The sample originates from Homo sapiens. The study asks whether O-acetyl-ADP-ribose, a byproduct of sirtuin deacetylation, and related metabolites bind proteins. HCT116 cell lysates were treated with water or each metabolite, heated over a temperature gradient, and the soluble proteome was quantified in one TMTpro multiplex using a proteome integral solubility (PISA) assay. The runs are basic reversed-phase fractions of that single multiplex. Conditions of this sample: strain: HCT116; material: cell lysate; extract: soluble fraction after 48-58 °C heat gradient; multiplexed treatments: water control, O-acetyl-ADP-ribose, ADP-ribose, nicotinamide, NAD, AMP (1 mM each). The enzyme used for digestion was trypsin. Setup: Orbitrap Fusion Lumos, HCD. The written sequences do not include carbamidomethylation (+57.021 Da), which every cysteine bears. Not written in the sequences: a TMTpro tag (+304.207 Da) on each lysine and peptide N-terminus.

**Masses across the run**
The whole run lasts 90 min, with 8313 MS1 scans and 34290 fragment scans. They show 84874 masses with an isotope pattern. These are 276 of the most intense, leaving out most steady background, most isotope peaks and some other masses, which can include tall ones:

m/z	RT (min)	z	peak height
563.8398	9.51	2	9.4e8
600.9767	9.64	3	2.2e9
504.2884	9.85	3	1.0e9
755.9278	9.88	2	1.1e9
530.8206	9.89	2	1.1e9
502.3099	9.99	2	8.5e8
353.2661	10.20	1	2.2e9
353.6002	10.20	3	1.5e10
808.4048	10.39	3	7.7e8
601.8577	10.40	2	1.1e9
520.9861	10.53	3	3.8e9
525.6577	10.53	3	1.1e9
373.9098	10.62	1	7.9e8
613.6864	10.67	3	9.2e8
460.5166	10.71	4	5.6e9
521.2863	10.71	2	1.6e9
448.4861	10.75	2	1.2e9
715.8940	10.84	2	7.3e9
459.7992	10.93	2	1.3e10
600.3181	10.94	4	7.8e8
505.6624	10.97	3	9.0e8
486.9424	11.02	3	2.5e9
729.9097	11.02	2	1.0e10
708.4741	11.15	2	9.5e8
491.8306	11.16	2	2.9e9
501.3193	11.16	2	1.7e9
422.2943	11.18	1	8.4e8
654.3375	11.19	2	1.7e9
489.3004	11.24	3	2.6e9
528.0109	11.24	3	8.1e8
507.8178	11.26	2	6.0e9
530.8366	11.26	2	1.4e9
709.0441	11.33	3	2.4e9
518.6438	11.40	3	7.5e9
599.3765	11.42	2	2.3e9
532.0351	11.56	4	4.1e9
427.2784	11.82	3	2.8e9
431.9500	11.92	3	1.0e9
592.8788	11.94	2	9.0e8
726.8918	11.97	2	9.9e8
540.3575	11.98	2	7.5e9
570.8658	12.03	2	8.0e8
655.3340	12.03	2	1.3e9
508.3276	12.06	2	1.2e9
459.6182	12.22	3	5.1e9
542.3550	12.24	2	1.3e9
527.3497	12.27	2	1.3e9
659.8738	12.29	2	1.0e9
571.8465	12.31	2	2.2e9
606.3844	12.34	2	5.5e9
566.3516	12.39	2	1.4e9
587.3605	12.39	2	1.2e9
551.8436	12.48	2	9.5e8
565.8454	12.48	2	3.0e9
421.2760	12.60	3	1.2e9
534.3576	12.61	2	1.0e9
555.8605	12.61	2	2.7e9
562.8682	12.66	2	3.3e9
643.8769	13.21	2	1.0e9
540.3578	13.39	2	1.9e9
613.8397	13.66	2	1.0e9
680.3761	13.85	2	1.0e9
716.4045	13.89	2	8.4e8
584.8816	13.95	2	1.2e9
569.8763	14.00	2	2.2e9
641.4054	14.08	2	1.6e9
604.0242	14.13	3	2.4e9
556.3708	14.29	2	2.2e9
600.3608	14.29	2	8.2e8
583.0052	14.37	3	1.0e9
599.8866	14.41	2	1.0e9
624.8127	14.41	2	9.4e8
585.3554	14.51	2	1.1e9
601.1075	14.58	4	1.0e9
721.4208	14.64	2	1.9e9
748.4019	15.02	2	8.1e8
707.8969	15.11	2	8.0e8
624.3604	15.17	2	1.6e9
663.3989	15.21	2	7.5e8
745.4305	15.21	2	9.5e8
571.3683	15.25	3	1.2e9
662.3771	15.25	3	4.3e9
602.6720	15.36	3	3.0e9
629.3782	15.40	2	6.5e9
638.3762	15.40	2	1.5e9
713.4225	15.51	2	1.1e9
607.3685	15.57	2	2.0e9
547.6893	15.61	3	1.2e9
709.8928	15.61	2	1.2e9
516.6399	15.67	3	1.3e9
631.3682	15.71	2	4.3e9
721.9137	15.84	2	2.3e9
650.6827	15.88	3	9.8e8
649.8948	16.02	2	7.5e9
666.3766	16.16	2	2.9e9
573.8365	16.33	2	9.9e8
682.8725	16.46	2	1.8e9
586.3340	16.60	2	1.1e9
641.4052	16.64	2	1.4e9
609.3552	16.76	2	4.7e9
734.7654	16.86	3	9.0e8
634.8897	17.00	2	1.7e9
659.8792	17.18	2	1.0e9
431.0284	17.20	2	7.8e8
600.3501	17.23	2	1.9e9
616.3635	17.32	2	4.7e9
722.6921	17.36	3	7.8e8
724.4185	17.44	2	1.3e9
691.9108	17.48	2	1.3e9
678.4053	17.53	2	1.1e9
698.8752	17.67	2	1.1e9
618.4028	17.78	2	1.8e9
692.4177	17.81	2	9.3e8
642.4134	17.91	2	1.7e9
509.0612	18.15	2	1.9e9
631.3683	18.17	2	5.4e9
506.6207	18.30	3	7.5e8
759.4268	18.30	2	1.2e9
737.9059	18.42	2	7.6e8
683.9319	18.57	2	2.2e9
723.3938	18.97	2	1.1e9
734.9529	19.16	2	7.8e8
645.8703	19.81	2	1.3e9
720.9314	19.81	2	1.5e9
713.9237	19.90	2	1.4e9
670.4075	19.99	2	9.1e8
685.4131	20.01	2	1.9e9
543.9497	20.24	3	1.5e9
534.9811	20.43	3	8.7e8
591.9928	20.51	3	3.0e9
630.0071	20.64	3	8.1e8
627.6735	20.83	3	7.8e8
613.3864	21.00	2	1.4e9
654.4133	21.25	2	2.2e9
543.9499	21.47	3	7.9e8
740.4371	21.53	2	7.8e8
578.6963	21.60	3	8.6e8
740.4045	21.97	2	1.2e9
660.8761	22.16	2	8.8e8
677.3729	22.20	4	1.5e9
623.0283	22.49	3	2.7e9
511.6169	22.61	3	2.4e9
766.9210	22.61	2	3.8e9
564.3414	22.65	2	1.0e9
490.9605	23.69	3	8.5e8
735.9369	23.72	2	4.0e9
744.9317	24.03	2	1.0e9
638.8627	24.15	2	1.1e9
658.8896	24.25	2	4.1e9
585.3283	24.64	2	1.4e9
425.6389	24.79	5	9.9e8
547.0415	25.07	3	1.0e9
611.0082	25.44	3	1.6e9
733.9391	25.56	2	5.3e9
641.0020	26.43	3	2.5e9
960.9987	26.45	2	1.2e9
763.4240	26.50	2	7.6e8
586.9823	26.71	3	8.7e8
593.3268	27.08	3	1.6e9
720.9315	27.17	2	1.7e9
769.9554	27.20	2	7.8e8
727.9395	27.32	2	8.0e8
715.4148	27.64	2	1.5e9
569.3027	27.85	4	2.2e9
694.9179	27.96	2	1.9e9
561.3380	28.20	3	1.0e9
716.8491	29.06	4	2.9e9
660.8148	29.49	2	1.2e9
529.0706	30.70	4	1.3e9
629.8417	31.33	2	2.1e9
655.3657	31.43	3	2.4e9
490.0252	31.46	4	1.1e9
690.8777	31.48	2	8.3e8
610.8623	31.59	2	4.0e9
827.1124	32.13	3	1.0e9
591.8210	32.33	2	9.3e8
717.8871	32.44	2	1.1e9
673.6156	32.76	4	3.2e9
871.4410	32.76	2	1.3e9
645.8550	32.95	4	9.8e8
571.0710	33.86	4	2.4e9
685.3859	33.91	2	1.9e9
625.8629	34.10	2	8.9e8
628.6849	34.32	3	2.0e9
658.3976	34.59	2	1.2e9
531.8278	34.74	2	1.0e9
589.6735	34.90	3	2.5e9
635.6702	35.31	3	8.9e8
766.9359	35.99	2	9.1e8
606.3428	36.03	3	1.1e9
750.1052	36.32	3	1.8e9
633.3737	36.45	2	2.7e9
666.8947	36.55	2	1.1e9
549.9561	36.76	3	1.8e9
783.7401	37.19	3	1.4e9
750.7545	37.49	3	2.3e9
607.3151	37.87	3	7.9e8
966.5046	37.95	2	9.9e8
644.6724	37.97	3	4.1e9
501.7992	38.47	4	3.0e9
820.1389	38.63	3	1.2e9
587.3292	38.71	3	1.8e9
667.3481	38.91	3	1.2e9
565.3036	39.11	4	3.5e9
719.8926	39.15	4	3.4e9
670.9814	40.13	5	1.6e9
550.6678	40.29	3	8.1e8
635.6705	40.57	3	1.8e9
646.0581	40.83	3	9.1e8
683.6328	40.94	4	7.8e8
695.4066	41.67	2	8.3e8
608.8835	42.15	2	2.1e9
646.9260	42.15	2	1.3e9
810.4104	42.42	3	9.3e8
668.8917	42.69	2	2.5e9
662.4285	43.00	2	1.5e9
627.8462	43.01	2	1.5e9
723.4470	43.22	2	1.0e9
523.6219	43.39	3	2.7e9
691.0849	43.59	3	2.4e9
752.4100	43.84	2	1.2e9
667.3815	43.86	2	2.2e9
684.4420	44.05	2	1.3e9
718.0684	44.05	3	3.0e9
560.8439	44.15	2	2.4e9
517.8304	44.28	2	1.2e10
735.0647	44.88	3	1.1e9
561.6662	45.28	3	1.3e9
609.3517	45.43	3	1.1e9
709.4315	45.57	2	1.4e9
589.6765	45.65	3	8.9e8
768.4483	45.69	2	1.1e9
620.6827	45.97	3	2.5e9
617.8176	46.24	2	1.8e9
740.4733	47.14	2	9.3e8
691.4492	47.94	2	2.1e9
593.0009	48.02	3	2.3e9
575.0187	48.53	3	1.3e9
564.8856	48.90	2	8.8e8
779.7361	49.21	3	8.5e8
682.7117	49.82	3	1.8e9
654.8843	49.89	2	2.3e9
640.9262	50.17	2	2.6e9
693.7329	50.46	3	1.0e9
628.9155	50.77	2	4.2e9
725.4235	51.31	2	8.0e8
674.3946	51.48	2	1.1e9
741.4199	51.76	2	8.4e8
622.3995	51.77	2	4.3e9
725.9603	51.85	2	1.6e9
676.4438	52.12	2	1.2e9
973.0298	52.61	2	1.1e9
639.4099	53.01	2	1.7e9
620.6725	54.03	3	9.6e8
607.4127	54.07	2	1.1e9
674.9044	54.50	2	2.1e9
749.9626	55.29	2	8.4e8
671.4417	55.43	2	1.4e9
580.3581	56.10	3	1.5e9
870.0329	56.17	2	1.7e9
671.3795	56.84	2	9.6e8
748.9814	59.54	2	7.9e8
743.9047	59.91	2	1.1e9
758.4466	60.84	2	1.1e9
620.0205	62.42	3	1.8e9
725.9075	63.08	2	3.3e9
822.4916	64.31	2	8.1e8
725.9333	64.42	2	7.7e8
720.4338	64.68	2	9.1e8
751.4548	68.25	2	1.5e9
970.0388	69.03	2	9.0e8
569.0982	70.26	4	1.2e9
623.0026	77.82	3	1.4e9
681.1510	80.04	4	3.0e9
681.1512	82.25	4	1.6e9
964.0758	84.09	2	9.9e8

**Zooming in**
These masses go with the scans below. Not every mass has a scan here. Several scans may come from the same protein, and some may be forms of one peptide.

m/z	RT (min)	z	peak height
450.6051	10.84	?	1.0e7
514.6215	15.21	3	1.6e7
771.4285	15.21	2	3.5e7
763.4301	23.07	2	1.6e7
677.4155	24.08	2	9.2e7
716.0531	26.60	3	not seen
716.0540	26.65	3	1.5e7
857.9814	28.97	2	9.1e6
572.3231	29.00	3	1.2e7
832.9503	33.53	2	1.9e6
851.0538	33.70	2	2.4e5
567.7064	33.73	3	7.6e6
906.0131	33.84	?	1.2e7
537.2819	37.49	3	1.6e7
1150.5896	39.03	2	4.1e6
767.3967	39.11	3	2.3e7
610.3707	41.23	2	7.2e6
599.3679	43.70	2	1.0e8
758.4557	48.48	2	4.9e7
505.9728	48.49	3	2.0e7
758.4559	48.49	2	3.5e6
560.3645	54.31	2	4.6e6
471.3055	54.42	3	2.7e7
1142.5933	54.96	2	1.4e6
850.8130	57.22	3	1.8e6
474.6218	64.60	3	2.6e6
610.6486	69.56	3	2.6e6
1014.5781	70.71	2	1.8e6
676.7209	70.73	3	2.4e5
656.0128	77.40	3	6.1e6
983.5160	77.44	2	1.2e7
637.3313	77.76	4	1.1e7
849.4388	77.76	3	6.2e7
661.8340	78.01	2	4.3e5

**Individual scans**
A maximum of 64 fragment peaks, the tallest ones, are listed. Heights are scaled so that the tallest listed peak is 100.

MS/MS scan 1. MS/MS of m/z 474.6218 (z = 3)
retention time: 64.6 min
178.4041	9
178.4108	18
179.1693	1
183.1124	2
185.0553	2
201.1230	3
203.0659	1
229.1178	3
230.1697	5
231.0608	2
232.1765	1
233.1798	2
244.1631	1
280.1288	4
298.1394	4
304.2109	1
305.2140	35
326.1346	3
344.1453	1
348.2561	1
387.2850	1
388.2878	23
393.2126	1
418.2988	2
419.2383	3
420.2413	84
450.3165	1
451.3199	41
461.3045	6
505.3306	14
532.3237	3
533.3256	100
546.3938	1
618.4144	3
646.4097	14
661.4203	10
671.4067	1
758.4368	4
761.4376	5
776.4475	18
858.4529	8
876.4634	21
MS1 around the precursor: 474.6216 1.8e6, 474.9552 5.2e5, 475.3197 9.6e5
Fragment annotation: no ion series assigned
Call: no reliable match

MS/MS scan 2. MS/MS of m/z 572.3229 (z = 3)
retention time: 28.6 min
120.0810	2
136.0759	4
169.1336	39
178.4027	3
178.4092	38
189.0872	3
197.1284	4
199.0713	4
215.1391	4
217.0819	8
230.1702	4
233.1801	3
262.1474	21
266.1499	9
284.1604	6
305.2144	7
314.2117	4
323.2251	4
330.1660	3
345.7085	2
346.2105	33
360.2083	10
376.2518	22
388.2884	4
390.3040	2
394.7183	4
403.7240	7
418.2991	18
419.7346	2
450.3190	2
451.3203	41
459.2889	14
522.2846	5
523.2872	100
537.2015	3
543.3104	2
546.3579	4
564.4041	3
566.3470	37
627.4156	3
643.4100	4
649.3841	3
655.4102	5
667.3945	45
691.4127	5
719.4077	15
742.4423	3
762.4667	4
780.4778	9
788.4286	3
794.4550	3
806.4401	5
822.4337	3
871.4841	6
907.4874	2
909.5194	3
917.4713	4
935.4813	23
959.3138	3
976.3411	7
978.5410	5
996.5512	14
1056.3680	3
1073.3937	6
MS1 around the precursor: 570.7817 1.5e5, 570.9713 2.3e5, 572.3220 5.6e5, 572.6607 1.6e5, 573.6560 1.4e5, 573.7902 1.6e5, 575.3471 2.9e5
Fragment annotation:
451.3203 → y1 +K
566.3470 → y2 +D
667.3945 → y3 +T
780.4778 → y4 +L
909.5194 → y5 +E
996.5512 → y6 +S
376.2518 → b1 +A
523.2872 → b2 +M[+15.9949]
719.4077 → b4 +PV
806.4401 → b5 +S
935.4813 → b6 +E
649.3841 → y3-H2O
762.4667 → y4-H2O
978.5410 → y6-H2O
459.2889 → b2-CH4SO
655.4102 → b4-CH4SO
742.4423 → b5-CH4SO
788.4286 → b5-H2O
871.4841 → b6-CH4SO
917.4713 → b6-H2O
691.4127 → a4
907.4874 → a6
169.1336 → internal PV-CO
189.0872 → internal SE-CO
197.1284 → internal PV
199.0713 → internal SE-H2O
215.1391 → internal LT
217.0819 → internal SE
266.1499 → internal PVS-H2O
284.1604 → internal PVS
330.1660 → internal SEL
305.2144 → tag ion
Call: AM[+15.9949]PVSELTDK
Est. probability: 99%

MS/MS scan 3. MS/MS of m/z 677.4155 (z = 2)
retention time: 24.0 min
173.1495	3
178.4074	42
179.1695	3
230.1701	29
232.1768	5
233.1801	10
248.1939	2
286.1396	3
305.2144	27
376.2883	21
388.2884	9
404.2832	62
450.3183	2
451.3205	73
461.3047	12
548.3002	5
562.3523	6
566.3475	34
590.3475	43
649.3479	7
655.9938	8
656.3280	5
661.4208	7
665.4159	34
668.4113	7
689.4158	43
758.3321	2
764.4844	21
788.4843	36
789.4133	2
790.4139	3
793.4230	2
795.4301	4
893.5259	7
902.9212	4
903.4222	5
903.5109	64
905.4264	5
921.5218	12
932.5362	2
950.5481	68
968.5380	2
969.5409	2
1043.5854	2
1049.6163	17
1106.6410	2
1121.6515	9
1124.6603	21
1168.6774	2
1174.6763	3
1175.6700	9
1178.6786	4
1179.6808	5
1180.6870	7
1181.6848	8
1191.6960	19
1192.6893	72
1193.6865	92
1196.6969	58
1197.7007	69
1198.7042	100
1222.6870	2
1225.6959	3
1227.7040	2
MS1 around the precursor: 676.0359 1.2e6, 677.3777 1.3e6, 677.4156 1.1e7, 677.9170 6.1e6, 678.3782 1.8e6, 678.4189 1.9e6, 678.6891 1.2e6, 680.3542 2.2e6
Fragment annotation:
451.3205 → y1 +K
566.3475 → y2 +D
665.4159 → y3 +V
764.4844 → y4 +V
893.5259 → y5 +E
950.5481 → y6 +G
404.2832 → b1 +V
461.3047 → b2 +G
590.3475 → b3 +E
689.4158 → b4 +V
788.4843 → b5 +V
903.5109 → b6 +D
932.5362 → y6-H2O
376.2883 → a1
562.3523 → a3
661.4208 → a4
668.4113 → parent-H2O 2+
286.1396 → internal GEV
305.2144 → tag ion
Call: VGEVVDK
Est. probability: 99%

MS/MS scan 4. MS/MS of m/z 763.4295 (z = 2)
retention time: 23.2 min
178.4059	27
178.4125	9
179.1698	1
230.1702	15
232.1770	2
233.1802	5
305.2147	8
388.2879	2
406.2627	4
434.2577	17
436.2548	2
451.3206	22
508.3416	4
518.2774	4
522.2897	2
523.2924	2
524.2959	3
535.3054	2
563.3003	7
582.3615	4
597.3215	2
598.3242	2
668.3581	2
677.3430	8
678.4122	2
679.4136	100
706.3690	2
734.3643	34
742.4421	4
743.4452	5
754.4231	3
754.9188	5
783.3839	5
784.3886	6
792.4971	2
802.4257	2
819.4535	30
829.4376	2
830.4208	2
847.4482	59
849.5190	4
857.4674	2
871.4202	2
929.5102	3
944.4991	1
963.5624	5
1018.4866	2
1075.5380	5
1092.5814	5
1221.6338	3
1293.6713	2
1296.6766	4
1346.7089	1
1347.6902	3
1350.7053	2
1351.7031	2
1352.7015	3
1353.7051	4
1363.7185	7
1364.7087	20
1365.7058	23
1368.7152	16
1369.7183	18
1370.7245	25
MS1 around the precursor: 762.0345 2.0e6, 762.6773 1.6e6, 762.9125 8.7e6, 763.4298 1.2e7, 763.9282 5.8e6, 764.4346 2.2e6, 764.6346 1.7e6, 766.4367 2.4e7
Fragment annotation:
451.3206 → y1 +K
582.3615 → y2 +M
679.4136 → y3 +P
792.4971 → y4 +I
849.5190 → y5 +G
963.5624 → y6 +N
434.2577 → b1 +E
563.3003 → b2 +E
677.3430 → b3 +N
734.3643 → b4 +G
847.4482 → b5 +I
944.4991 → b6 +P
1075.5380 → b7 +M
829.4376 → b5-H2O
830.4208 → b5-NH3
406.2627 → a1
535.3054 → a2
706.3690 → a4
819.4535 → a5
754.4231 → parent-H2O 2+
754.9188 → parent-NH3 2+
305.2147 → tag ion
Call: EENGIPMK
Est. probability: 99%

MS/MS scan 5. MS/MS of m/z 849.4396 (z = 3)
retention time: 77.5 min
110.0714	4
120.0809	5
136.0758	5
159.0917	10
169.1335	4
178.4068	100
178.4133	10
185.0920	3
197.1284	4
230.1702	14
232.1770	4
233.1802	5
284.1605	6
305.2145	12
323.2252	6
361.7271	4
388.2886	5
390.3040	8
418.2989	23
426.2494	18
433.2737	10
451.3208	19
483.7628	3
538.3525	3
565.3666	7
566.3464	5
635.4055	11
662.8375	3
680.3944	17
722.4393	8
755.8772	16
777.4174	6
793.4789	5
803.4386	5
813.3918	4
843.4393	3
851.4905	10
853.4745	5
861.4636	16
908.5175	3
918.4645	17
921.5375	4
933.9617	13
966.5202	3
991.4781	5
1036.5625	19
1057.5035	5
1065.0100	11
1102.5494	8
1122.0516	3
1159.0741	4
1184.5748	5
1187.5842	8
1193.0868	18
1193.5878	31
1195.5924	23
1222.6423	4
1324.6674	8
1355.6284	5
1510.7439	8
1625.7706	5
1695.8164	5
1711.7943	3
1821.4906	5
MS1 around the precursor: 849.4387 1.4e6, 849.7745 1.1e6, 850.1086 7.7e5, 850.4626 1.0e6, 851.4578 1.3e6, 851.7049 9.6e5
Fragment annotation:
451.3208 → y1 +K
566.3464 → y2 +D
361.7271 → y3 2+ +R
851.4905 → y4 +E
426.2494 → y4 2+
966.5202 → y5 +D
483.7628 → y5 2+
1324.6674 → y8 +TQE
662.8375 → y8 2+
1510.7439 → y9 +W
755.8772 → y9 2+
1625.7706 → y10 +D
813.3918 → y10 2+
933.9617 → y12 2+ +LQ
991.4781 → y13 2+ +D
1065.0100 → y14 2+ +F
418.2989 → b1 +I
565.3666 → b2 +F
680.3944 → b3 +D
793.4789 → b4 +L
921.5375 → b5 +Q
1036.5625 → b6 +D
1222.6423 → b7 +W
1695.8164 → b11
390.3040 → a1
843.4393 → parent-H2O 3+
120.0809 → imm(F)
159.0917 → imm(W)
305.2145 → tag ion
Call: IFDLQDWTQEDERDK
Est. probability: 99%

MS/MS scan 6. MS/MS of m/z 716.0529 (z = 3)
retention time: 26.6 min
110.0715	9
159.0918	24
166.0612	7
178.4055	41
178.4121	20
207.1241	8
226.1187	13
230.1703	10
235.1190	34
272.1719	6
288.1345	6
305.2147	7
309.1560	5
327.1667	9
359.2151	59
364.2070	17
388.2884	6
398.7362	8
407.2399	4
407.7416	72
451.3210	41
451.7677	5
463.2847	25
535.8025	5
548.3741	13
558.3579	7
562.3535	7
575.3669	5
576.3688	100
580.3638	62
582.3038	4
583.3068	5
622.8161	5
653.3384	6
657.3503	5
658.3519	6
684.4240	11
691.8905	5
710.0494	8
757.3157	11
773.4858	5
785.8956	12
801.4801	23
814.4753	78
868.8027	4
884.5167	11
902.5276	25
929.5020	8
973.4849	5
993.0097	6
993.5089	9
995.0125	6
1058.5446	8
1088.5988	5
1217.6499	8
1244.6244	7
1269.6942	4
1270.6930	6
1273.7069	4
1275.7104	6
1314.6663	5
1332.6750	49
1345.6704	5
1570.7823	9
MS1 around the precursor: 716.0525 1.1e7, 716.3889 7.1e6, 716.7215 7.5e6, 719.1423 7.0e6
Fragment annotation:
451.3210 → y1 +K
580.3638 → y2 +E
359.2151 → y3 2+ +H
814.4753 → y4 +P
407.7416 → y4 2+
929.5020 → y5 +D
1058.5446 → y6 +E
1244.6244 → y7 +W
622.8161 → y7 2+
1345.6704 → y8 +T
1570.7823 → y10 +PQ
785.8956 → y10 2+
463.2847 → b2 +GT
576.3688 → b3 +L
801.4801 → b5 +PQ
902.5276 → b6 +T
1088.5988 → b7 +W
1217.6499 → b8 +E
1332.6750 → b9 +D
562.3535 → y2-H2O
398.7362 → y4-H2O 2+
558.3579 → b3-H2O
884.5167 → b6-H2O
1314.6663 → b9-H2O
548.3741 → a3
773.4858 → a5
710.0494 → parent-H2O 3+
207.1241 → internal PH-CO
226.1187 → internal PQ
235.1190 → internal PH
288.1345 → internal TW
309.1560 → internal PQT-H2O
327.1667 → internal PQT
757.3157 → internal PQTWED
110.0715 → imm(H)
159.0918 → imm(W)
305.2147 → tag ion
Call: GTLPQTWEDPHEK
Est. probability: 99%

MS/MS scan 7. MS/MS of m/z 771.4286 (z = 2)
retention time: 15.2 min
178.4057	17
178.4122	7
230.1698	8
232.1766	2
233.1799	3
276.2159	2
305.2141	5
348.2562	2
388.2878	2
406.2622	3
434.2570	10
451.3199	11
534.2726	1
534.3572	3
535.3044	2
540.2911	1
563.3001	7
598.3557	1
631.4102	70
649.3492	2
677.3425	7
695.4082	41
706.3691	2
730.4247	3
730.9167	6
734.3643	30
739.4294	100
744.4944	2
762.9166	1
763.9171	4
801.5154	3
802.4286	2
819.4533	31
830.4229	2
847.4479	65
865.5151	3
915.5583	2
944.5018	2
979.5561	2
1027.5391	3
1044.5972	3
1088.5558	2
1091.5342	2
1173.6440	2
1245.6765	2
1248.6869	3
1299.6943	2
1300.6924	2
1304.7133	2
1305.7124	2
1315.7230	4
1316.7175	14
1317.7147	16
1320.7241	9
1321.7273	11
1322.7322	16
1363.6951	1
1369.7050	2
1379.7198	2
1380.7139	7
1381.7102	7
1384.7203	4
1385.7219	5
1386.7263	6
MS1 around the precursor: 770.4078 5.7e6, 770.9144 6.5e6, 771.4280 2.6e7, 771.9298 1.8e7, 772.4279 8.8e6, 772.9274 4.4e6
Relative to scan 4, the neutral mass is about 16.00 Da heavier. Recurring here: scan 4's b1, b2, b3, b4, b5, b6 and y1. Shifted by that mass: scan 4's b7 to 1091.5342, y2 to 598.3557, y3 to 695.4082, y5 to 865.5151, y6 to 979.5561.
Fragment annotation:
451.3199 → y1 +K
598.3557 → y2 +M[+15.9949]
695.4082 → y3 +P
865.5151 → y5 +GI
979.5561 → y6 +N
434.2570 → b1 +E
563.3001 → b2 +E
677.3425 → b3 +N
734.3643 → b4 +G
847.4479 → b5 +I
944.5018 → b6 +P
1091.5342 → b7 +M[+15.9949]
534.3572 → y2-CH4SO
631.4102 → y3-CH4SO
744.4944 → y4-CH4SO
801.5154 → y5-CH4SO
915.5583 → y6-CH4SO
1044.5972 → y7-CH4SO
830.4229 → b5-NH3
1027.5391 → b7-CH4SO
406.2622 → a1
535.3044 → a2
649.3492 → a3
706.3691 → a4
819.4533 → a5
739.4294 → parent-CH4SO 2+
762.9166 → parent-NH3 2+
305.2141 → tag ion
Call: EENGIPM[+15.9949]K
Est. probability: 99%

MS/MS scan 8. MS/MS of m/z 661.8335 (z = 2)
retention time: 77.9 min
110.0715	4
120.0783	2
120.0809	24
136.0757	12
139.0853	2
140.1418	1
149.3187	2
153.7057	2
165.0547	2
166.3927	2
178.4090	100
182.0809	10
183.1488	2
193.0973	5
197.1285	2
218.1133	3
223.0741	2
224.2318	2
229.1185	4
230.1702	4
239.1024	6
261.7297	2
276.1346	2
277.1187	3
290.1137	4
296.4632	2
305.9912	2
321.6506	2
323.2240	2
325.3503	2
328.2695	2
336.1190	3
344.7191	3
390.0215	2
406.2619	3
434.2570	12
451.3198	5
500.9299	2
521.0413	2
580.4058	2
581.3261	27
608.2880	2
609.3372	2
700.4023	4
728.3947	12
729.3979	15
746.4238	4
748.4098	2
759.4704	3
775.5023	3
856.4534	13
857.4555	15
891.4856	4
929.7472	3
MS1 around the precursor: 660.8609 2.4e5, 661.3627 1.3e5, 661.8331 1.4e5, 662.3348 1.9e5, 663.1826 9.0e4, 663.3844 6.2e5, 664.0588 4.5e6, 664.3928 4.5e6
Fragment annotation:
182.0809 → y1 +Y
239.1024 → y2 +G
434.2570 → b1 +E
581.3261 → b2 +F
728.3947 → b3 +F
856.4534 → b4 +Q
336.1190 → y3-H2O
406.2619 → a1
700.4023 → a3
120.0809 → imm(F)
136.0757 → imm(Y)
Call: EFFQIDGY
Est. probability: 99%

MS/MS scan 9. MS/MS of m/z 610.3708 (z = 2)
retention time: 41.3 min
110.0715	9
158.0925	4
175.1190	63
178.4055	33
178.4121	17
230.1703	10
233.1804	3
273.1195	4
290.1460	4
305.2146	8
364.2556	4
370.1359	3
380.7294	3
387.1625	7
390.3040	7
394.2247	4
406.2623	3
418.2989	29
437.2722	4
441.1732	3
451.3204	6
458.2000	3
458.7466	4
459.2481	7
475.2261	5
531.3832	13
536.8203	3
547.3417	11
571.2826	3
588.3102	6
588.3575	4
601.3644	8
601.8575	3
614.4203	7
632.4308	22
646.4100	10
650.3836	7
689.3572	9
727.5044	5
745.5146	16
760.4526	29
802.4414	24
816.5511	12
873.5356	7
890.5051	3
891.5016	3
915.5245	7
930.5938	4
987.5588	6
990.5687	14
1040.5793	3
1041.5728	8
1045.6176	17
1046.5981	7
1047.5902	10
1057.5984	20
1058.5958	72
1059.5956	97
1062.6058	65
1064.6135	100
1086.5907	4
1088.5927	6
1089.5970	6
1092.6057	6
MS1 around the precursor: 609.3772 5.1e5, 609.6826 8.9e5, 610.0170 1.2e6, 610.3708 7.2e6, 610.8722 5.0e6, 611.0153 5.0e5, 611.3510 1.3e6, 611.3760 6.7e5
Fragment annotation:
175.1190 → y1 +R
290.1460 → y2 +D
475.2261 → y4 +AN
588.3102 → y5 +L
689.3572 → y6 +T
802.4414 → y7 +L
418.2989 → b1 +L
531.3832 → b2 +L
632.4308 → b3 +T
745.5146 → b4 +L
816.5511 → b5 +A
930.5938 → b6 +N
1045.6176 → b7 +D
158.0925 → y1-NH3
273.1195 → y2-NH3
387.1625 → y3-NH3
458.2000 → y4-NH3
571.2826 → y5-NH3
614.4203 → b3-H2O
727.5044 → b4-H2O
390.3040 → a1
601.3644 → parent-H2O 2+
601.8575 → parent-NH3 2+
305.2146 → tag ion
Call: LLTLANDR
Est. probability: 99%

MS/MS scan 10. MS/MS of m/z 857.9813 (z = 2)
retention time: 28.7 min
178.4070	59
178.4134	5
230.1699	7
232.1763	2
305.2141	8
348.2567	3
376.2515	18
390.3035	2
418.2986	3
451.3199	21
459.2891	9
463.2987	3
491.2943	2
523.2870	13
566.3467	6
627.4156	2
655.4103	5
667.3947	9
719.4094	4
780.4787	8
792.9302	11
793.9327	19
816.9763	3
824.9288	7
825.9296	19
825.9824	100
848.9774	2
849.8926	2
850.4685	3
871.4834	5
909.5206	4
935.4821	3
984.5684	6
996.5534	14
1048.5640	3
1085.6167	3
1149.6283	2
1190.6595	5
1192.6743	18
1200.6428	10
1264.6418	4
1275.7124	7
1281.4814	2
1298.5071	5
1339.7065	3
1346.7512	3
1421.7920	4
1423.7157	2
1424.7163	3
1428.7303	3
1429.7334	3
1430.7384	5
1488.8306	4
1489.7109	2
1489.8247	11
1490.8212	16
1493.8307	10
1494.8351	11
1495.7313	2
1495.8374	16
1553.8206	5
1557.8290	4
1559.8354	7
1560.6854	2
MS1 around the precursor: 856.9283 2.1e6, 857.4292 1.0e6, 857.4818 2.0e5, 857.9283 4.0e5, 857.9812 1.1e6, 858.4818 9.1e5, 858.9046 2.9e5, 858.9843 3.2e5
The same neutral mass as scan 2, at another charge and at about the same time. The peaks in common include scan 2's b4, b6, y1, y2, y3, y4, y5 and y6.
Fragment annotation:
451.3199 → y1 +K
566.3467 → y2 +D
667.3947 → y3 +T
780.4787 → y4 +L
909.5206 → y5 +E
996.5534 → y6 +S
1192.6743 → y8 +PV
1339.7065 → y9 +M[+15.9949]
376.2515 → b1 +A
523.2870 → b2 +M[+15.9949]
719.4094 → b4 +PV
935.4821 → b6 +SE
1048.5640 → b7 +L
1264.6418 → b9 +TD
1275.7124 → y9-CH4SO
459.2891 → b2-CH4SO
655.4103 → b4-CH4SO
871.4834 → b6-CH4SO
984.5684 → b7-CH4SO
1085.6167 → b8-CH4SO
1200.6428 → b9-CH4SO
348.2567 → a1
825.9824 → parent-CH4SO 2+
848.9774 → parent-H2O 2+
305.2141 → tag ion
Call: AM[+15.9949]PVSELTDK
Est. probability: 99%

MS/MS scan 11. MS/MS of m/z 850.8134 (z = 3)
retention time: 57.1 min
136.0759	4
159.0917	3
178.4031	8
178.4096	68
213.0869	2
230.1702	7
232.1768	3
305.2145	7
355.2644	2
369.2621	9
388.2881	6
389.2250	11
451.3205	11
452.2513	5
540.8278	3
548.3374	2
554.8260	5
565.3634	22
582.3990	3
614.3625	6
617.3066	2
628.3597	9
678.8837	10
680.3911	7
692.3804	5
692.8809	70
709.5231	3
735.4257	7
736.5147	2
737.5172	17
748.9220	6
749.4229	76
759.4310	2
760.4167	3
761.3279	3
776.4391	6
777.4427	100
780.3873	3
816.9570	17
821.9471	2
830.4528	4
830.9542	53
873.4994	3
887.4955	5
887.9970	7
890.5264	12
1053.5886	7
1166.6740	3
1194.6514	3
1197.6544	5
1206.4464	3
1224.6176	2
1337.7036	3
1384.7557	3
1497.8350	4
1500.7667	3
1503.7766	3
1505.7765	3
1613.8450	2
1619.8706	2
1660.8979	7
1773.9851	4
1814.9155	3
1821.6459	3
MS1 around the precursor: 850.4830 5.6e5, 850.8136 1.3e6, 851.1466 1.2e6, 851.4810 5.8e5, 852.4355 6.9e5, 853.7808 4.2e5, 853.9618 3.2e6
Fragment annotation:
451.3205 → y1 +K
565.3634 → y2 +N
680.3911 → y3 +D
777.4427 → y4 +P
389.2250 → y4 2+
890.5264 → y5 +I
1053.5886 → y6 +Y
1166.6740 → y7 +L
737.5172 → b1 +K
369.2621 → b1 2+
554.8260 → b4 2+ +PNC
628.3597 → b5 2+ +F
1384.7557 → b6 +E
692.8809 → b6 2+
1497.8350 → b7 +L
749.4229 → b7 2+
1660.8979 → b8 +Y
830.9542 → b8 2+
1773.9851 → b9 +I
887.4955 → b9 2+
548.3374 → y2-NH3
759.4310 → y4-H2O
760.4167 → y4-NH3
873.4994 → y5-NH3
821.9471 → b8-H2O 2+
709.5231 → a1
213.0869 → internal PD
761.3279 → internal PNCFEL
136.0759 → imm(Y)
305.2145 → tag ion
887.9970 → b9 2+ iso1
Call: KPNCFELYIPDNK
Est. probability: 99%

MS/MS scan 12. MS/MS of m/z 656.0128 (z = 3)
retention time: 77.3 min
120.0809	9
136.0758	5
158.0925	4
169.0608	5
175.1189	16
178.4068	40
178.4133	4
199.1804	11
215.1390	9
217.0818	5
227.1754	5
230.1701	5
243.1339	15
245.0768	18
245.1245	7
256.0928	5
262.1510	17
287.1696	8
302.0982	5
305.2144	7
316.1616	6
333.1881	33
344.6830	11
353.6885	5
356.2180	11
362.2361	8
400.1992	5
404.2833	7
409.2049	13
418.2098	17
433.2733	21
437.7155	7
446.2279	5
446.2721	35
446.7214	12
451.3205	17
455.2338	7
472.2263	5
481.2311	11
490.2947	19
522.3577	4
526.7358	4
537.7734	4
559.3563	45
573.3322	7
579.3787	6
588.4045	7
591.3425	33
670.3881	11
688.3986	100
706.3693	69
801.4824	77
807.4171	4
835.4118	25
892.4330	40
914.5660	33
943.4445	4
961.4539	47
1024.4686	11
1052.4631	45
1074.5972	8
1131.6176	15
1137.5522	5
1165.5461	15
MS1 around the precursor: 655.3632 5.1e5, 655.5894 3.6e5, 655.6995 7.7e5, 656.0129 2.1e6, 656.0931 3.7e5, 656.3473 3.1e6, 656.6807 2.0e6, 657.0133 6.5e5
Fragment annotation:
175.1189 → y1 +R
262.1510 → y2 +S
333.1881 → y3 +A
446.2721 → y4 +L
559.3563 → y5 +I
688.3986 → y6 +E
801.4824 → y7 +I
914.5660 → y8 +L
1074.5972 → y9 +C
1131.6176 → y10 +G
362.2361 → b1 +G
433.2733 → b2 +A
490.2947 → b3 +G
591.3425 → b4 +T
706.3693 → b5 +D
835.4118 → b6 +E
892.4330 → b7 +G
1052.4631 → b8 +C
1165.5461 → b9 +L
158.0925 → y1-NH3
245.1245 → y2-NH3
316.1616 → y3-NH3
670.3881 → y6-H2O
573.3322 → b4-H2O
807.4171 → a6
1024.4686 → a8
1137.5522 → a9
199.1804 → internal LI-CO
215.1390 → internal IE-CO
217.0818 → internal TD
227.1754 → internal LI
243.1339 → internal IE
245.0768 → internal DE
302.0982 → internal DEG
356.2180 → internal LIE
305.2144 → tag ion
Call: GAGTDEGCLIEILASR
Est. probability: 99%

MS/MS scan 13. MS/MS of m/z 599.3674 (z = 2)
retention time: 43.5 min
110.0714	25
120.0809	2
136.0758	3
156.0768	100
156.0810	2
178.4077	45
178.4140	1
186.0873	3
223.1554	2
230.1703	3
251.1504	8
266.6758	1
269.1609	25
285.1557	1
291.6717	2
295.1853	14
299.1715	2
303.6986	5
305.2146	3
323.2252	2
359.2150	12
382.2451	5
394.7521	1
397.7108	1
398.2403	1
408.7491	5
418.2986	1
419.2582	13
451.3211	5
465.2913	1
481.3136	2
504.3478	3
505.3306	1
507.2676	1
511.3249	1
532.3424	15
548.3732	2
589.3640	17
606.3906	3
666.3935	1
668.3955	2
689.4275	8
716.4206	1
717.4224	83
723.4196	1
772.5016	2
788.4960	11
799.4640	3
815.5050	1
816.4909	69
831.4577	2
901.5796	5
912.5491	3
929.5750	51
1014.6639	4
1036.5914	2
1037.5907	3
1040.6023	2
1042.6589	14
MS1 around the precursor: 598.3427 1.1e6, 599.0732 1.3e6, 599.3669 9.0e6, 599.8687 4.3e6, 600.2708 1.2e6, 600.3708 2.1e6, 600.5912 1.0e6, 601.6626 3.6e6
Fragment annotation:
156.0768 → y1 +H
269.1609 → y2 +L
382.2451 → y3 +L
481.3136 → y4 +V
666.3935 → y6 +GQ
419.2582 → b1 +N
532.3424 → b2 +L
589.3640 → b3 +G
717.4224 → b4 +Q
816.4909 → b5 +V
929.5750 → b6 +L
1042.6589 → b7 +L
251.1504 → y2-H2O
799.4640 → b5-NH3
912.5491 → b6-NH3
504.3478 → a2
689.4275 → a4
788.4960 → a5
901.5796 → a6
1014.6639 → a7
186.0873 → internal GQ
285.1557 → internal GQV
299.1715 → internal LGQ
398.2403 → internal LGQV
110.0714 → imm(H)
305.2146 → tag ion
Call: NLGQVLLH
Est. probability: 99%

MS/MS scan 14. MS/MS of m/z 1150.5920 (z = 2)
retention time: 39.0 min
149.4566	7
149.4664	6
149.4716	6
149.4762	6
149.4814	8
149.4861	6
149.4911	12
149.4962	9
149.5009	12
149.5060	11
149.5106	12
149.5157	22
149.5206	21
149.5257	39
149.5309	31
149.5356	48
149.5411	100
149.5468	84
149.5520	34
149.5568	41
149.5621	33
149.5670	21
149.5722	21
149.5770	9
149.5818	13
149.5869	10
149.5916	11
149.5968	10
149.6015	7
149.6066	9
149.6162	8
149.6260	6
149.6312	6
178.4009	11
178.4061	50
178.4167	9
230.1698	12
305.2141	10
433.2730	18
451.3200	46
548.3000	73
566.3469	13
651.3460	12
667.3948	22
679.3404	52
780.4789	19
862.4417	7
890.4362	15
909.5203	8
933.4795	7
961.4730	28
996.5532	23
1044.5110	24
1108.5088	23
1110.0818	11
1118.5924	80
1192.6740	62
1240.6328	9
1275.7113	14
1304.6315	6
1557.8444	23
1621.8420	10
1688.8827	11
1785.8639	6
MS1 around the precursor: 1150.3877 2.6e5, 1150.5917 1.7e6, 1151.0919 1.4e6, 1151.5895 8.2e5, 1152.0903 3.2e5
Against scan 10, the neutral mass is about 585.22 Da heavier. The peaks in common include that scan's y1, y2, y3, y4, y5, y6 and y8. Shifted by that mass: that scan's b1 to 961.4730 (b6 here), b2 to 1108.5088 (b7 here), b4 to 1304.6315 (b9 here).
Fragment annotation:
451.3200 → y1 +K
566.3469 → y2 +D
667.3948 → y3 +T
780.4789 → y4 +L
909.5203 → y5 +E
996.5532 → y6 +S
1192.6740 → y8 +PV
1621.8420 → y12
433.2730 → b1 +Q
548.3000 → b2 +D
679.3404 → b3 +M
890.4362 → b5 +PN
961.4730 → b6 +A
1108.5088 → b7 +M[+15.9949]
1304.6315 → b9 +PV
1275.7113 → y9-CH4SO
1557.8444 → y12-CH4SO
1688.8827 → y13-CH4SO
1044.5110 → b7-CH4SO
1240.6328 → b9-CH4SO
1785.8639 → b14-CH4SO
651.3460 → a3
862.4417 → a5
933.4795 → a6
1118.5924 → parent-CH4SO 2+
305.2141 → tag ion
Call: QDMPNAM[+15.9949]PVSELTDK
Est. probability: 99%

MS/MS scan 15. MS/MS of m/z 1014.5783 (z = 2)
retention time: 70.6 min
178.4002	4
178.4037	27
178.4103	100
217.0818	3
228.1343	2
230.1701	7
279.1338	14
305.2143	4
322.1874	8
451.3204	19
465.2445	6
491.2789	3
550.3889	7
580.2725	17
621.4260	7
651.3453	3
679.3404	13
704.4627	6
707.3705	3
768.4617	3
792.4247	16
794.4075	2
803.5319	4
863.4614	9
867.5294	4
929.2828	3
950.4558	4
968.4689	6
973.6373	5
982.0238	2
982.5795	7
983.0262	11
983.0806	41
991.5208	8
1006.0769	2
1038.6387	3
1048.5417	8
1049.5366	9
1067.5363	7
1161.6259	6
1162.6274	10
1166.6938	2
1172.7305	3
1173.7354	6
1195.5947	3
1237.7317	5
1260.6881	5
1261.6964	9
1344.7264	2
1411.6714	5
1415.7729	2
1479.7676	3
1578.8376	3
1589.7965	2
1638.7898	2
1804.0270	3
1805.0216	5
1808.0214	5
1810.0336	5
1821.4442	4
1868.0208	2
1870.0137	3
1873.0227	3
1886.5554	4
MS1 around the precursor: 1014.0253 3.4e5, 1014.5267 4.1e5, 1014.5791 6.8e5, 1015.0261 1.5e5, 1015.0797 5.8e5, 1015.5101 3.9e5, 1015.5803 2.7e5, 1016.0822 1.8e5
Fragment annotation:
451.3204 → y1 +K
550.3889 → y2 +V
621.4260 → y3 +A
768.4617 → y4 +M[+15.9949]
867.5294 → y5 +V
465.2445 → b1 +C
580.2725 → b2 +D
679.3404 → b3 +V
792.4247 → b4 +I
863.4614 → b5 +A
991.5208 → b6 +Q
1048.5417 → b7 +G
1161.6259 → b8 +I
1260.6881 → b9 +V
704.4627 → y4-CH4SO
803.5319 → y5-CH4SO
973.6373 → y7-CH4SO
1172.7305 → y9-CH4SO
651.3453 → a3
982.5795 → parent-CH4SO 2+
305.2143 → tag ion
1049.5366 → b7 iso1
Call: CDVIAQGIVM[+15.9949]AVK
Est. probability: 99%

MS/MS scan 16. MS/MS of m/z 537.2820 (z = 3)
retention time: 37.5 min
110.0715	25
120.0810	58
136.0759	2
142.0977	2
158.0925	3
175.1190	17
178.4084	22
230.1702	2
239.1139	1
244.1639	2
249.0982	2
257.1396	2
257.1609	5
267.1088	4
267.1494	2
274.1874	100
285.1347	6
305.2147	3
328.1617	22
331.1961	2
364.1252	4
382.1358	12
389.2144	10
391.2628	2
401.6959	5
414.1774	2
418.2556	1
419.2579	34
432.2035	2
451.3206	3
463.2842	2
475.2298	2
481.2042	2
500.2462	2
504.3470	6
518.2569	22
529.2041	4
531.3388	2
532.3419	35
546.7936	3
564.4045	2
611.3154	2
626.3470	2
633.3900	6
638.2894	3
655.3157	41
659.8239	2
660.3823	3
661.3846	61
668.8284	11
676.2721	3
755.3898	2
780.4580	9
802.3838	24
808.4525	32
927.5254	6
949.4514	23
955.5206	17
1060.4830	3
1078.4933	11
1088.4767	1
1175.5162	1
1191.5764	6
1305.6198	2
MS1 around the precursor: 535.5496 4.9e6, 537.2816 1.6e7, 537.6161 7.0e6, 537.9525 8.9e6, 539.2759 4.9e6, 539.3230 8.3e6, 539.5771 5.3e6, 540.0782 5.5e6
Fragment annotation:
175.1190 → y1 +R
274.1874 → y2 +V
389.2144 → y3 +D
518.2569 → y4 +E
655.3157 → y5 +H
328.1617 → y5 2+
802.3838 → y6 +F
401.6959 → y6 2+
949.4514 → y7 +F
475.2298 → y7 2+
1078.4933 → y8 +E
1191.5764 → y9 +L
419.2579 → b1 +N
532.3419 → b2 +L
661.3846 → b3 +E
808.4525 → b4 +F
955.5206 → b5 +F
546.7936 → b6 2+ +H
611.3154 → b7 2+ +E
668.8284 → b8 2+ +D
158.0925 → y1-NH3
257.1609 → y2-NH3
500.2462 → y4-H2O
638.2894 → y5-NH3
1060.4830 → y8-H2O
659.8239 → b8-H2O 2+
391.2628 → a1
504.3470 → a2
633.3900 → a3
780.4580 → a4
927.5254 → a5
239.1139 → internal HE-CO
249.0982 → internal HE-H2O
257.1396 → internal FH-CO
267.1088 → internal HE
285.1347 → internal FH
364.1252 → internal HED-H2O
382.1358 → internal HED
414.1774 → internal FHE
432.2035 → internal FFH
481.2042 → internal HEDV
529.2041 → internal FHED
110.0715 → imm(H)
120.0810 → imm(F)
305.2147 → tag ion
Call: NLEFFHEDVR
Est. probability: 99%

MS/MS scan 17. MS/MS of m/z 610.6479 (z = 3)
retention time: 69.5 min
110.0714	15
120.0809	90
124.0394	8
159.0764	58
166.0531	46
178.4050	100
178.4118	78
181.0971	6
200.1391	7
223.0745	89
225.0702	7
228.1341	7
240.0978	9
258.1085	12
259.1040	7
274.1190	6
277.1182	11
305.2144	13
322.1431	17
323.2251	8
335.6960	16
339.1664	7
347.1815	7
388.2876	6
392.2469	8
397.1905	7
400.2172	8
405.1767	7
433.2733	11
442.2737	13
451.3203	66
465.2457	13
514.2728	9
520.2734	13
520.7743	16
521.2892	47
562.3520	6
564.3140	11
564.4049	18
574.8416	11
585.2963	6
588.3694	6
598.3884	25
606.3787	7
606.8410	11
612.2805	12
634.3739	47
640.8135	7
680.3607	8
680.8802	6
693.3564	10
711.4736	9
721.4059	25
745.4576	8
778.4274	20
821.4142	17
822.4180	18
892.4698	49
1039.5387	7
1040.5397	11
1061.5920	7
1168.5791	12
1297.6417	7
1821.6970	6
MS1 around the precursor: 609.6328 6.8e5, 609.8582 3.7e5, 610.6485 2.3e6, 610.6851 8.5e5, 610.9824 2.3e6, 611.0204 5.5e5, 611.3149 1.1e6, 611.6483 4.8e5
Fragment annotation:
166.0531 → y1 +M[+15.9949]
223.0745 → y2 +G
322.1431 → y3 +V
392.2469 → b1 +S
521.2892 → b2 +E
634.3739 → b3 +L
721.4059 → b4 +S
778.4274 → b5 +G
892.4698 → b6 +N
1039.5387 → b7 +F
1168.5791 → b8 +E
159.0764 → y2-CH4SO
606.3787 → a3
259.1040 → internal SGN
405.1767 → internal FEQ
120.0809 → imm(F)
305.2144 → tag ion
Call: SELSGNFEQVIVGM[+15.9949]
Est. probability: 99%

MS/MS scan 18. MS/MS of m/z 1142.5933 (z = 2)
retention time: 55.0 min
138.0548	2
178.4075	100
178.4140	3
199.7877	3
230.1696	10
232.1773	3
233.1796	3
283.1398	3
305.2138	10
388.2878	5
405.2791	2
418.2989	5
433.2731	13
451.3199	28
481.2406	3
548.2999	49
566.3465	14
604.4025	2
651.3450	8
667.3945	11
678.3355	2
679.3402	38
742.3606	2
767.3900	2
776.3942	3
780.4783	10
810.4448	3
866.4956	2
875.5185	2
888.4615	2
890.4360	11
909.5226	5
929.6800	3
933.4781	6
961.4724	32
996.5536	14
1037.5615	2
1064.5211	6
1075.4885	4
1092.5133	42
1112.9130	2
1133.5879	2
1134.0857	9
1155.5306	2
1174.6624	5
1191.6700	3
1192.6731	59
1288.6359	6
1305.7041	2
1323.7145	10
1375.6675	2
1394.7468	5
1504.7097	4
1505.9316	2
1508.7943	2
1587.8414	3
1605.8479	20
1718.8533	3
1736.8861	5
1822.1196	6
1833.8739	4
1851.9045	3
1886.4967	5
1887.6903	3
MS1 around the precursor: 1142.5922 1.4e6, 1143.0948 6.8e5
Against scan 14, this peptide measures about 16.00 Da lighter. Shared peaks include scan 14's b6, y1, y2, y3, y4, y5, y6 and y8. Moved by the same mass: scan 14's b7 to 1092.5133, b9 to 1288.6359, y12 to 1605.8479.
Fragment annotation:
451.3199 → y1 +K
566.3465 → y2 +D
667.3945 → y3 +T
780.4783 → y4 +L
909.5226 → y5 +E
996.5536 → y6 +S
1192.6731 → y8 +PV
1323.7145 → y9 +M
1394.7468 → y10 +A
1508.7943 → y11 +N
1605.8479 → y12 +P
1736.8861 → y13 +M
1851.9045 → y14 +D
433.2731 → b1 +Q
548.2999 → b2 +D
679.3402 → b3 +M
776.3942 → b4 +P
890.4360 → b5 +N
961.4724 → b6 +A
1092.5133 → b7 +M
1288.6359 → b9 +PV
1375.6675 → b10 +S
1504.7097 → b11 +E
1718.8533 → b13 +LT
1833.8739 → b14 +D
1174.6624 → y8-H2O
1305.7041 → y9-H2O
1587.8414 → y12-H2O
1075.4885 → b7-NH3
405.2791 → a1
651.3450 → a3
933.4781 → a6
1064.5211 → a7
1133.5879 → parent-H2O 2+
1134.0857 → parent-NH3 2+
283.1398 → internal PNA
305.2138 → tag ion
Call: QDMPNAMPVSELTDK
Est. probability: 99%

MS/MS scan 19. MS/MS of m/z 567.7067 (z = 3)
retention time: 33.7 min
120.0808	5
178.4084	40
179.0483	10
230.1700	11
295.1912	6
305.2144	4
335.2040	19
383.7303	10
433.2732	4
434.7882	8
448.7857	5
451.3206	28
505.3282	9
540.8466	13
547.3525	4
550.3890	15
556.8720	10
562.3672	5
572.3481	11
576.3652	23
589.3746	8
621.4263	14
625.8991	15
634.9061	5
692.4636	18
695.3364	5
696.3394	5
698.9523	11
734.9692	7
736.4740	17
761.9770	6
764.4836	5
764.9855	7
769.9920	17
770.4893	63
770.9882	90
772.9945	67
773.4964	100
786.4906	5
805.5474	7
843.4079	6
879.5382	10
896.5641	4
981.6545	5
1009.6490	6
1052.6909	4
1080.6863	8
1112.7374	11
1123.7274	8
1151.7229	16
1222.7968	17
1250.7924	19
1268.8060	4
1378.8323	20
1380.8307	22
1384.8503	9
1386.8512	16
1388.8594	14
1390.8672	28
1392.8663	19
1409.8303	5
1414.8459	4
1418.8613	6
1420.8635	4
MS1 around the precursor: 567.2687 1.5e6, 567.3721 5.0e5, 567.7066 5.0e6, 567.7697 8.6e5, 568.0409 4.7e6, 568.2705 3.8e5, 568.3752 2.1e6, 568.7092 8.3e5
Fragment annotation:
451.3206 → y1 +K
550.3890 → y2 +V
621.4263 → y3 +A
692.4636 → y4 +A
805.5474 → y5 +I
1112.7374 → y8 +PPL
556.8720 → y8 2+
433.2732 → b1 +Q
589.3746 → b2 +R
295.1912 → b2 2+
896.5641 → b5 +PPL
448.7857 → b5 2+
1009.6490 → b6 +I
505.3282 → b6 2+
1080.6863 → b7 +A
540.8466 → b7 2+
1151.7229 → b8 +A
576.3652 → b8 2+
1250.7924 → b9 +V
625.8991 → b9 2+
572.3481 → b2-NH3
335.2040 → b3-NH3 2+
383.7303 → b4-NH3 2+
879.5382 → b5-NH3
981.6545 → a6
1052.6909 → a7
1123.7274 → a8
1222.7968 → a9
305.2144 → tag ion
Call: QRPPLIAAVK
Est. probability: 99%

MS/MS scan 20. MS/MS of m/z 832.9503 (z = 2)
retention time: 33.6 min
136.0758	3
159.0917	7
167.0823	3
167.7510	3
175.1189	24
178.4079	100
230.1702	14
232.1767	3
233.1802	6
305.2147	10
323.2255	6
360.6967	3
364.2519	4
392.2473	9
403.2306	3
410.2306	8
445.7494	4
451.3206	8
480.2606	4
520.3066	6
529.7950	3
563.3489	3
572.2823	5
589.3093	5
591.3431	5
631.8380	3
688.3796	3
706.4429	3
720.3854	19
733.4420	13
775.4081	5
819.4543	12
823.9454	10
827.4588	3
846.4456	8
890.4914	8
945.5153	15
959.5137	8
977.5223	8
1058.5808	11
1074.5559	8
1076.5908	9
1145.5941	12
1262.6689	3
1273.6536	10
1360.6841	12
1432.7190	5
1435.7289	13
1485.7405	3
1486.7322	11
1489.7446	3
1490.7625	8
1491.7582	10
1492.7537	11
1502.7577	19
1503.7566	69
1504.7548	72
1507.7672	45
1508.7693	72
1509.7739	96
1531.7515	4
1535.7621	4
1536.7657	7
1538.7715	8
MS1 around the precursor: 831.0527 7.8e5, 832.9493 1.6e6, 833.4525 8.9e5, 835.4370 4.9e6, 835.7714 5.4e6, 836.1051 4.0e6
Fragment annotation:
175.1189 → y1 +R
403.2306 → y3 +VE
589.3093 → y4 +W
688.3796 → y5 +V
775.4081 → y6 +S
846.4456 → y7 +A
945.5153 → y8 +V
1074.5559 → y9 +E
1145.5941 → y10 +A
1273.6536 → y11 +Q
392.2473 → b1 +S
520.3066 → b2 +Q
591.3431 → b3 +A
720.3854 → b4 +E
819.4543 → b5 +V
890.4914 → b6 +A
977.5223 → b7 +S
1076.5908 → b8 +V
1262.6689 → b9 +W
572.2823 → y4-NH3
959.5137 → b7-H2O
1058.5808 → b8-H2O
364.2519 → a1
563.3489 → a3
823.9454 → parent-H2O 2+
159.0917 → imm(W)
305.2147 → tag ion
Call: SQAEVASVWVER
Est. probability: 99%

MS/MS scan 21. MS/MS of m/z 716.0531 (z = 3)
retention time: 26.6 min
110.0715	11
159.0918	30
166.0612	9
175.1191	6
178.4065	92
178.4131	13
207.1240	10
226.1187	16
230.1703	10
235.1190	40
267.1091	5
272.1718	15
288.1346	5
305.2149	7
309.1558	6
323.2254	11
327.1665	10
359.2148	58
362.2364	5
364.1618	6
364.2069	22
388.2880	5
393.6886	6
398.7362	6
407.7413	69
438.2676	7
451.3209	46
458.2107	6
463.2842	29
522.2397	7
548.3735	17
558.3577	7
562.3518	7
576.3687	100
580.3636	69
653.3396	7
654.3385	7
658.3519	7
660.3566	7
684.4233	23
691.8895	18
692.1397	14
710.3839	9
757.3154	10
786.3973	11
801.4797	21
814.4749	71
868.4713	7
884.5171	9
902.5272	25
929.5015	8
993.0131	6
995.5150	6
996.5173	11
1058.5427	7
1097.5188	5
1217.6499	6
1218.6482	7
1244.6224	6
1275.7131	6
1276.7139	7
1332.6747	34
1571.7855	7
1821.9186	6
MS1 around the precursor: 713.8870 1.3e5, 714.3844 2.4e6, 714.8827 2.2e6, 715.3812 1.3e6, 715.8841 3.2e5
Same precursor as scan 6 and at about the same time. Recurring here: that scan's y1, y2, y3 2+, y4, y4 2+, y5, y6 and y7.
Fragment annotation:
451.3209 → y1 +K
580.3636 → y2 +E
359.2148 → y3 2+ +H
814.4749 → y4 +P
407.7413 → y4 2+
929.5015 → y5 +D
1058.5427 → y6 +E
1244.6224 → y7 +W
362.2364 → b1 +G
463.2842 → b2 +T
576.3687 → b3 +L
801.4797 → b5 +PQ
902.5272 → b6 +T
1217.6499 → b8 +WE
1332.6747 → b9 +D
562.3518 → y2-H2O
398.7362 → y4-H2O 2+
558.3577 → b3-H2O
884.5171 → b6-H2O
548.3735 → a3
710.3839 → parent-NH3 3+
207.1240 → internal PH-CO
226.1187 → internal PQ
235.1190 → internal PH
267.1091 → internal HE
288.1346 → internal TW
309.1558 → internal PQT-H2O
327.1665 → internal PQT
364.1618 → internal PHE
757.3154 → internal PQTWED
110.0715 → imm(H)
159.0918 → imm(W)
305.2149 → tag ion
1218.6482 → b8 iso1
Call: GTLPQTWEDPHEK
Est. probability: 99%

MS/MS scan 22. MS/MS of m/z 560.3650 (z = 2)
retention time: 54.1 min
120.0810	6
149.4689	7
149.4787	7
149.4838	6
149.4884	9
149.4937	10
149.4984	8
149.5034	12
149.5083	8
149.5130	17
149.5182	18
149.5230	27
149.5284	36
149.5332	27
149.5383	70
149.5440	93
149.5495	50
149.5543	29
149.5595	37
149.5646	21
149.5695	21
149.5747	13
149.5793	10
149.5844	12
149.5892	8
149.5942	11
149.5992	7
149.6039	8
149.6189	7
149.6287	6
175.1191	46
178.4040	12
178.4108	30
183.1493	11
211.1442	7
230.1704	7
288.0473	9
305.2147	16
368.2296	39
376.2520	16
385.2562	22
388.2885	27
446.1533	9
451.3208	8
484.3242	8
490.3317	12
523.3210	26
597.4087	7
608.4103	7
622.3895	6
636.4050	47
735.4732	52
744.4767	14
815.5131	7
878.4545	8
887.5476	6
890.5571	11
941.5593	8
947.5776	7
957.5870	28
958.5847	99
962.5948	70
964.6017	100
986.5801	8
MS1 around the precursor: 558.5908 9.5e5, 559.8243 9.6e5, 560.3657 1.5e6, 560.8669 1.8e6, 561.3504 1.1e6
Fragment annotation: no ion series assigned
Call: no reliable match

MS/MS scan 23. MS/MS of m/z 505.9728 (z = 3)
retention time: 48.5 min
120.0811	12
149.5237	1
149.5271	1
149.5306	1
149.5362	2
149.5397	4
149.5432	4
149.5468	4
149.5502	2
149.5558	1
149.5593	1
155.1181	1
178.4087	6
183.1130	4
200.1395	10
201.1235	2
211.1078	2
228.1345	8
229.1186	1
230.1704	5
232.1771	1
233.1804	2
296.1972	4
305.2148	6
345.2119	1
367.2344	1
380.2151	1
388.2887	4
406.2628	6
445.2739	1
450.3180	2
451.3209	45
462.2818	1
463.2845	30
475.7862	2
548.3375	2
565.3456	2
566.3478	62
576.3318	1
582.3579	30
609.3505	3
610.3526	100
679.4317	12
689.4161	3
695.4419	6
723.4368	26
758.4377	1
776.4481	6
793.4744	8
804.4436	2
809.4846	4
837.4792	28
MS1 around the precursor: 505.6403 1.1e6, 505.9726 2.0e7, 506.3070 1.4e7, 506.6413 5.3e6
Fragment annotation:
451.3209 → y1 +K
566.3478 → y2 +D
679.4317 → y3 +L
793.4744 → y4 +N
406.2628 → b1 +T
463.2845 → b2 +G
610.3526 → b3 +F
723.4368 → b4 +I
837.4792 → b5 +N
548.3375 → y2-H2O
776.4481 → y4-NH3
445.2739 → b2-H2O
582.3579 → a3
695.4419 → a4
809.4846 → a5
200.1395 → internal IN-CO
201.1235 → internal LD-CO
228.1345 → internal IN
229.1186 → internal LD
120.0811 → imm(F)
305.2148 → tag ion
Call: TGFINLDK
Est. probability: 99%

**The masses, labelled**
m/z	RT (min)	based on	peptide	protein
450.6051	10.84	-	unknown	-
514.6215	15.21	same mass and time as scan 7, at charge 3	EENGIPM[+15.9949]K	PPA2
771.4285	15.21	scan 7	EENGIPM[+15.9949]K	PPA2
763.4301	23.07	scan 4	EENGIPMK	PPA2
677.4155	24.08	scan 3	VGEVVDK	SAAL1
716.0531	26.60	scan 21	GTLPQTWEDPHEK	PPA2
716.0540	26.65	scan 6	GTLPQTWEDPHEK	PPA2
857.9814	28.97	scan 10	AM[+15.9949]PVSELTDK	ARF5
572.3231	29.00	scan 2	AM[+15.9949]PVSELTDK	ARF5
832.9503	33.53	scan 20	SQAEVASVWVER	SAAL1
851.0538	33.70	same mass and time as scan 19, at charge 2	QRPPLIAAVK	DKC1
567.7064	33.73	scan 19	QRPPLIAAVK	DKC1
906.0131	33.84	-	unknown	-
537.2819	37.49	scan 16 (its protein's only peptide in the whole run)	NLEFFHEDVR	KIAA1217 (rests on one peptide)
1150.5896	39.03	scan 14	QDMPNAM[+15.9949]PVSELTDK	ARF5
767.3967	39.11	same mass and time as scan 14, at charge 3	QDMPNAM[+15.9949]PVSELTDK	ARF5
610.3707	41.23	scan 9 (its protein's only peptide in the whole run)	LLTLANDR	PPP4R1 (rests on one peptide)
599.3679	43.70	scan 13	NLGQVLLH	SAAL1
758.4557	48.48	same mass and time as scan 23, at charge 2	TGFINLDK	DKC1
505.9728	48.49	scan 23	TGFINLDK	DKC1
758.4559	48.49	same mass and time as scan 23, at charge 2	TGFINLDK	DKC1
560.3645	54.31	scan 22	unknown	-
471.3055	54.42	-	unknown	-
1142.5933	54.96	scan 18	QDMPNAMPVSELTDK	ARF5
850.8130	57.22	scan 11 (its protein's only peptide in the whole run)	KPNCFELYIPDNK	CYTH1 (rests on one peptide)
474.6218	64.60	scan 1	unknown	-
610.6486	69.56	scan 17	SELSGNFEQVIVGM[+15.9949]	ANXA4
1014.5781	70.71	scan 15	CDVIAQGIVM[+15.9949]AVK	SUCLA2
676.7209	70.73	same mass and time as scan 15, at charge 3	CDVIAQGIVM[+15.9949]AVK	SUCLA2
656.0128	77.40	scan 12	GAGTDEGCLIEILASR	ANXA4
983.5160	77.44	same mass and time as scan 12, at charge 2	GAGTDEGCLIEILASR	ANXA4
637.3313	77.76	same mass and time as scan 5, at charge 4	IFDLQDWTQEDERDK	SUCLA2
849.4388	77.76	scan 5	IFDLQDWTQEDERDK	SUCLA2
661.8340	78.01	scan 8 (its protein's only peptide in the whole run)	EFFQIDGY	KIFBP (rests on one peptide)

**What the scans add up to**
- Scans 2, 10, 14 and 18: 2 peptides of ADP-ribosylation factor 5 (ARF5, P84085). These scans cover residues 128-142 of its 180 residues.
- Scans 3, 13 and 20: 3 peptides of Protein SAAL1 (SAAL1, Q96ER3). These scans cover residues 136-143, 165-176 and 203-209 of its 474 residues.
- Scans 4, 6, 7 and 21: 2 peptides of Inorganic pyrophosphatase 2, mitochondrial (PPA2, Q9H2U2). These scans cover residues 74-81 and 143-155 of its 334 residues.
- Scans 5 and 15: 2 peptides of Succinate--CoA ligase [ADP-forming] subunit beta, mitochondrial (SUCLA2, Q9P2R7). These scans cover residues 288-302 and 384-396 of its 463 residues.
- Scans 12 and 17: 2 peptides of Annexin A4 (ANXA4, P09525). These scans cover residues 70-83 and 101-116 of its 319 residues.
- Scans 19 and 23: 2 peptides of H/ACA ribonucleoprotein complex subunit DKC1 (DKC1, O60832). These scans cover residues 89-96 and 182-191 of its 514 residues.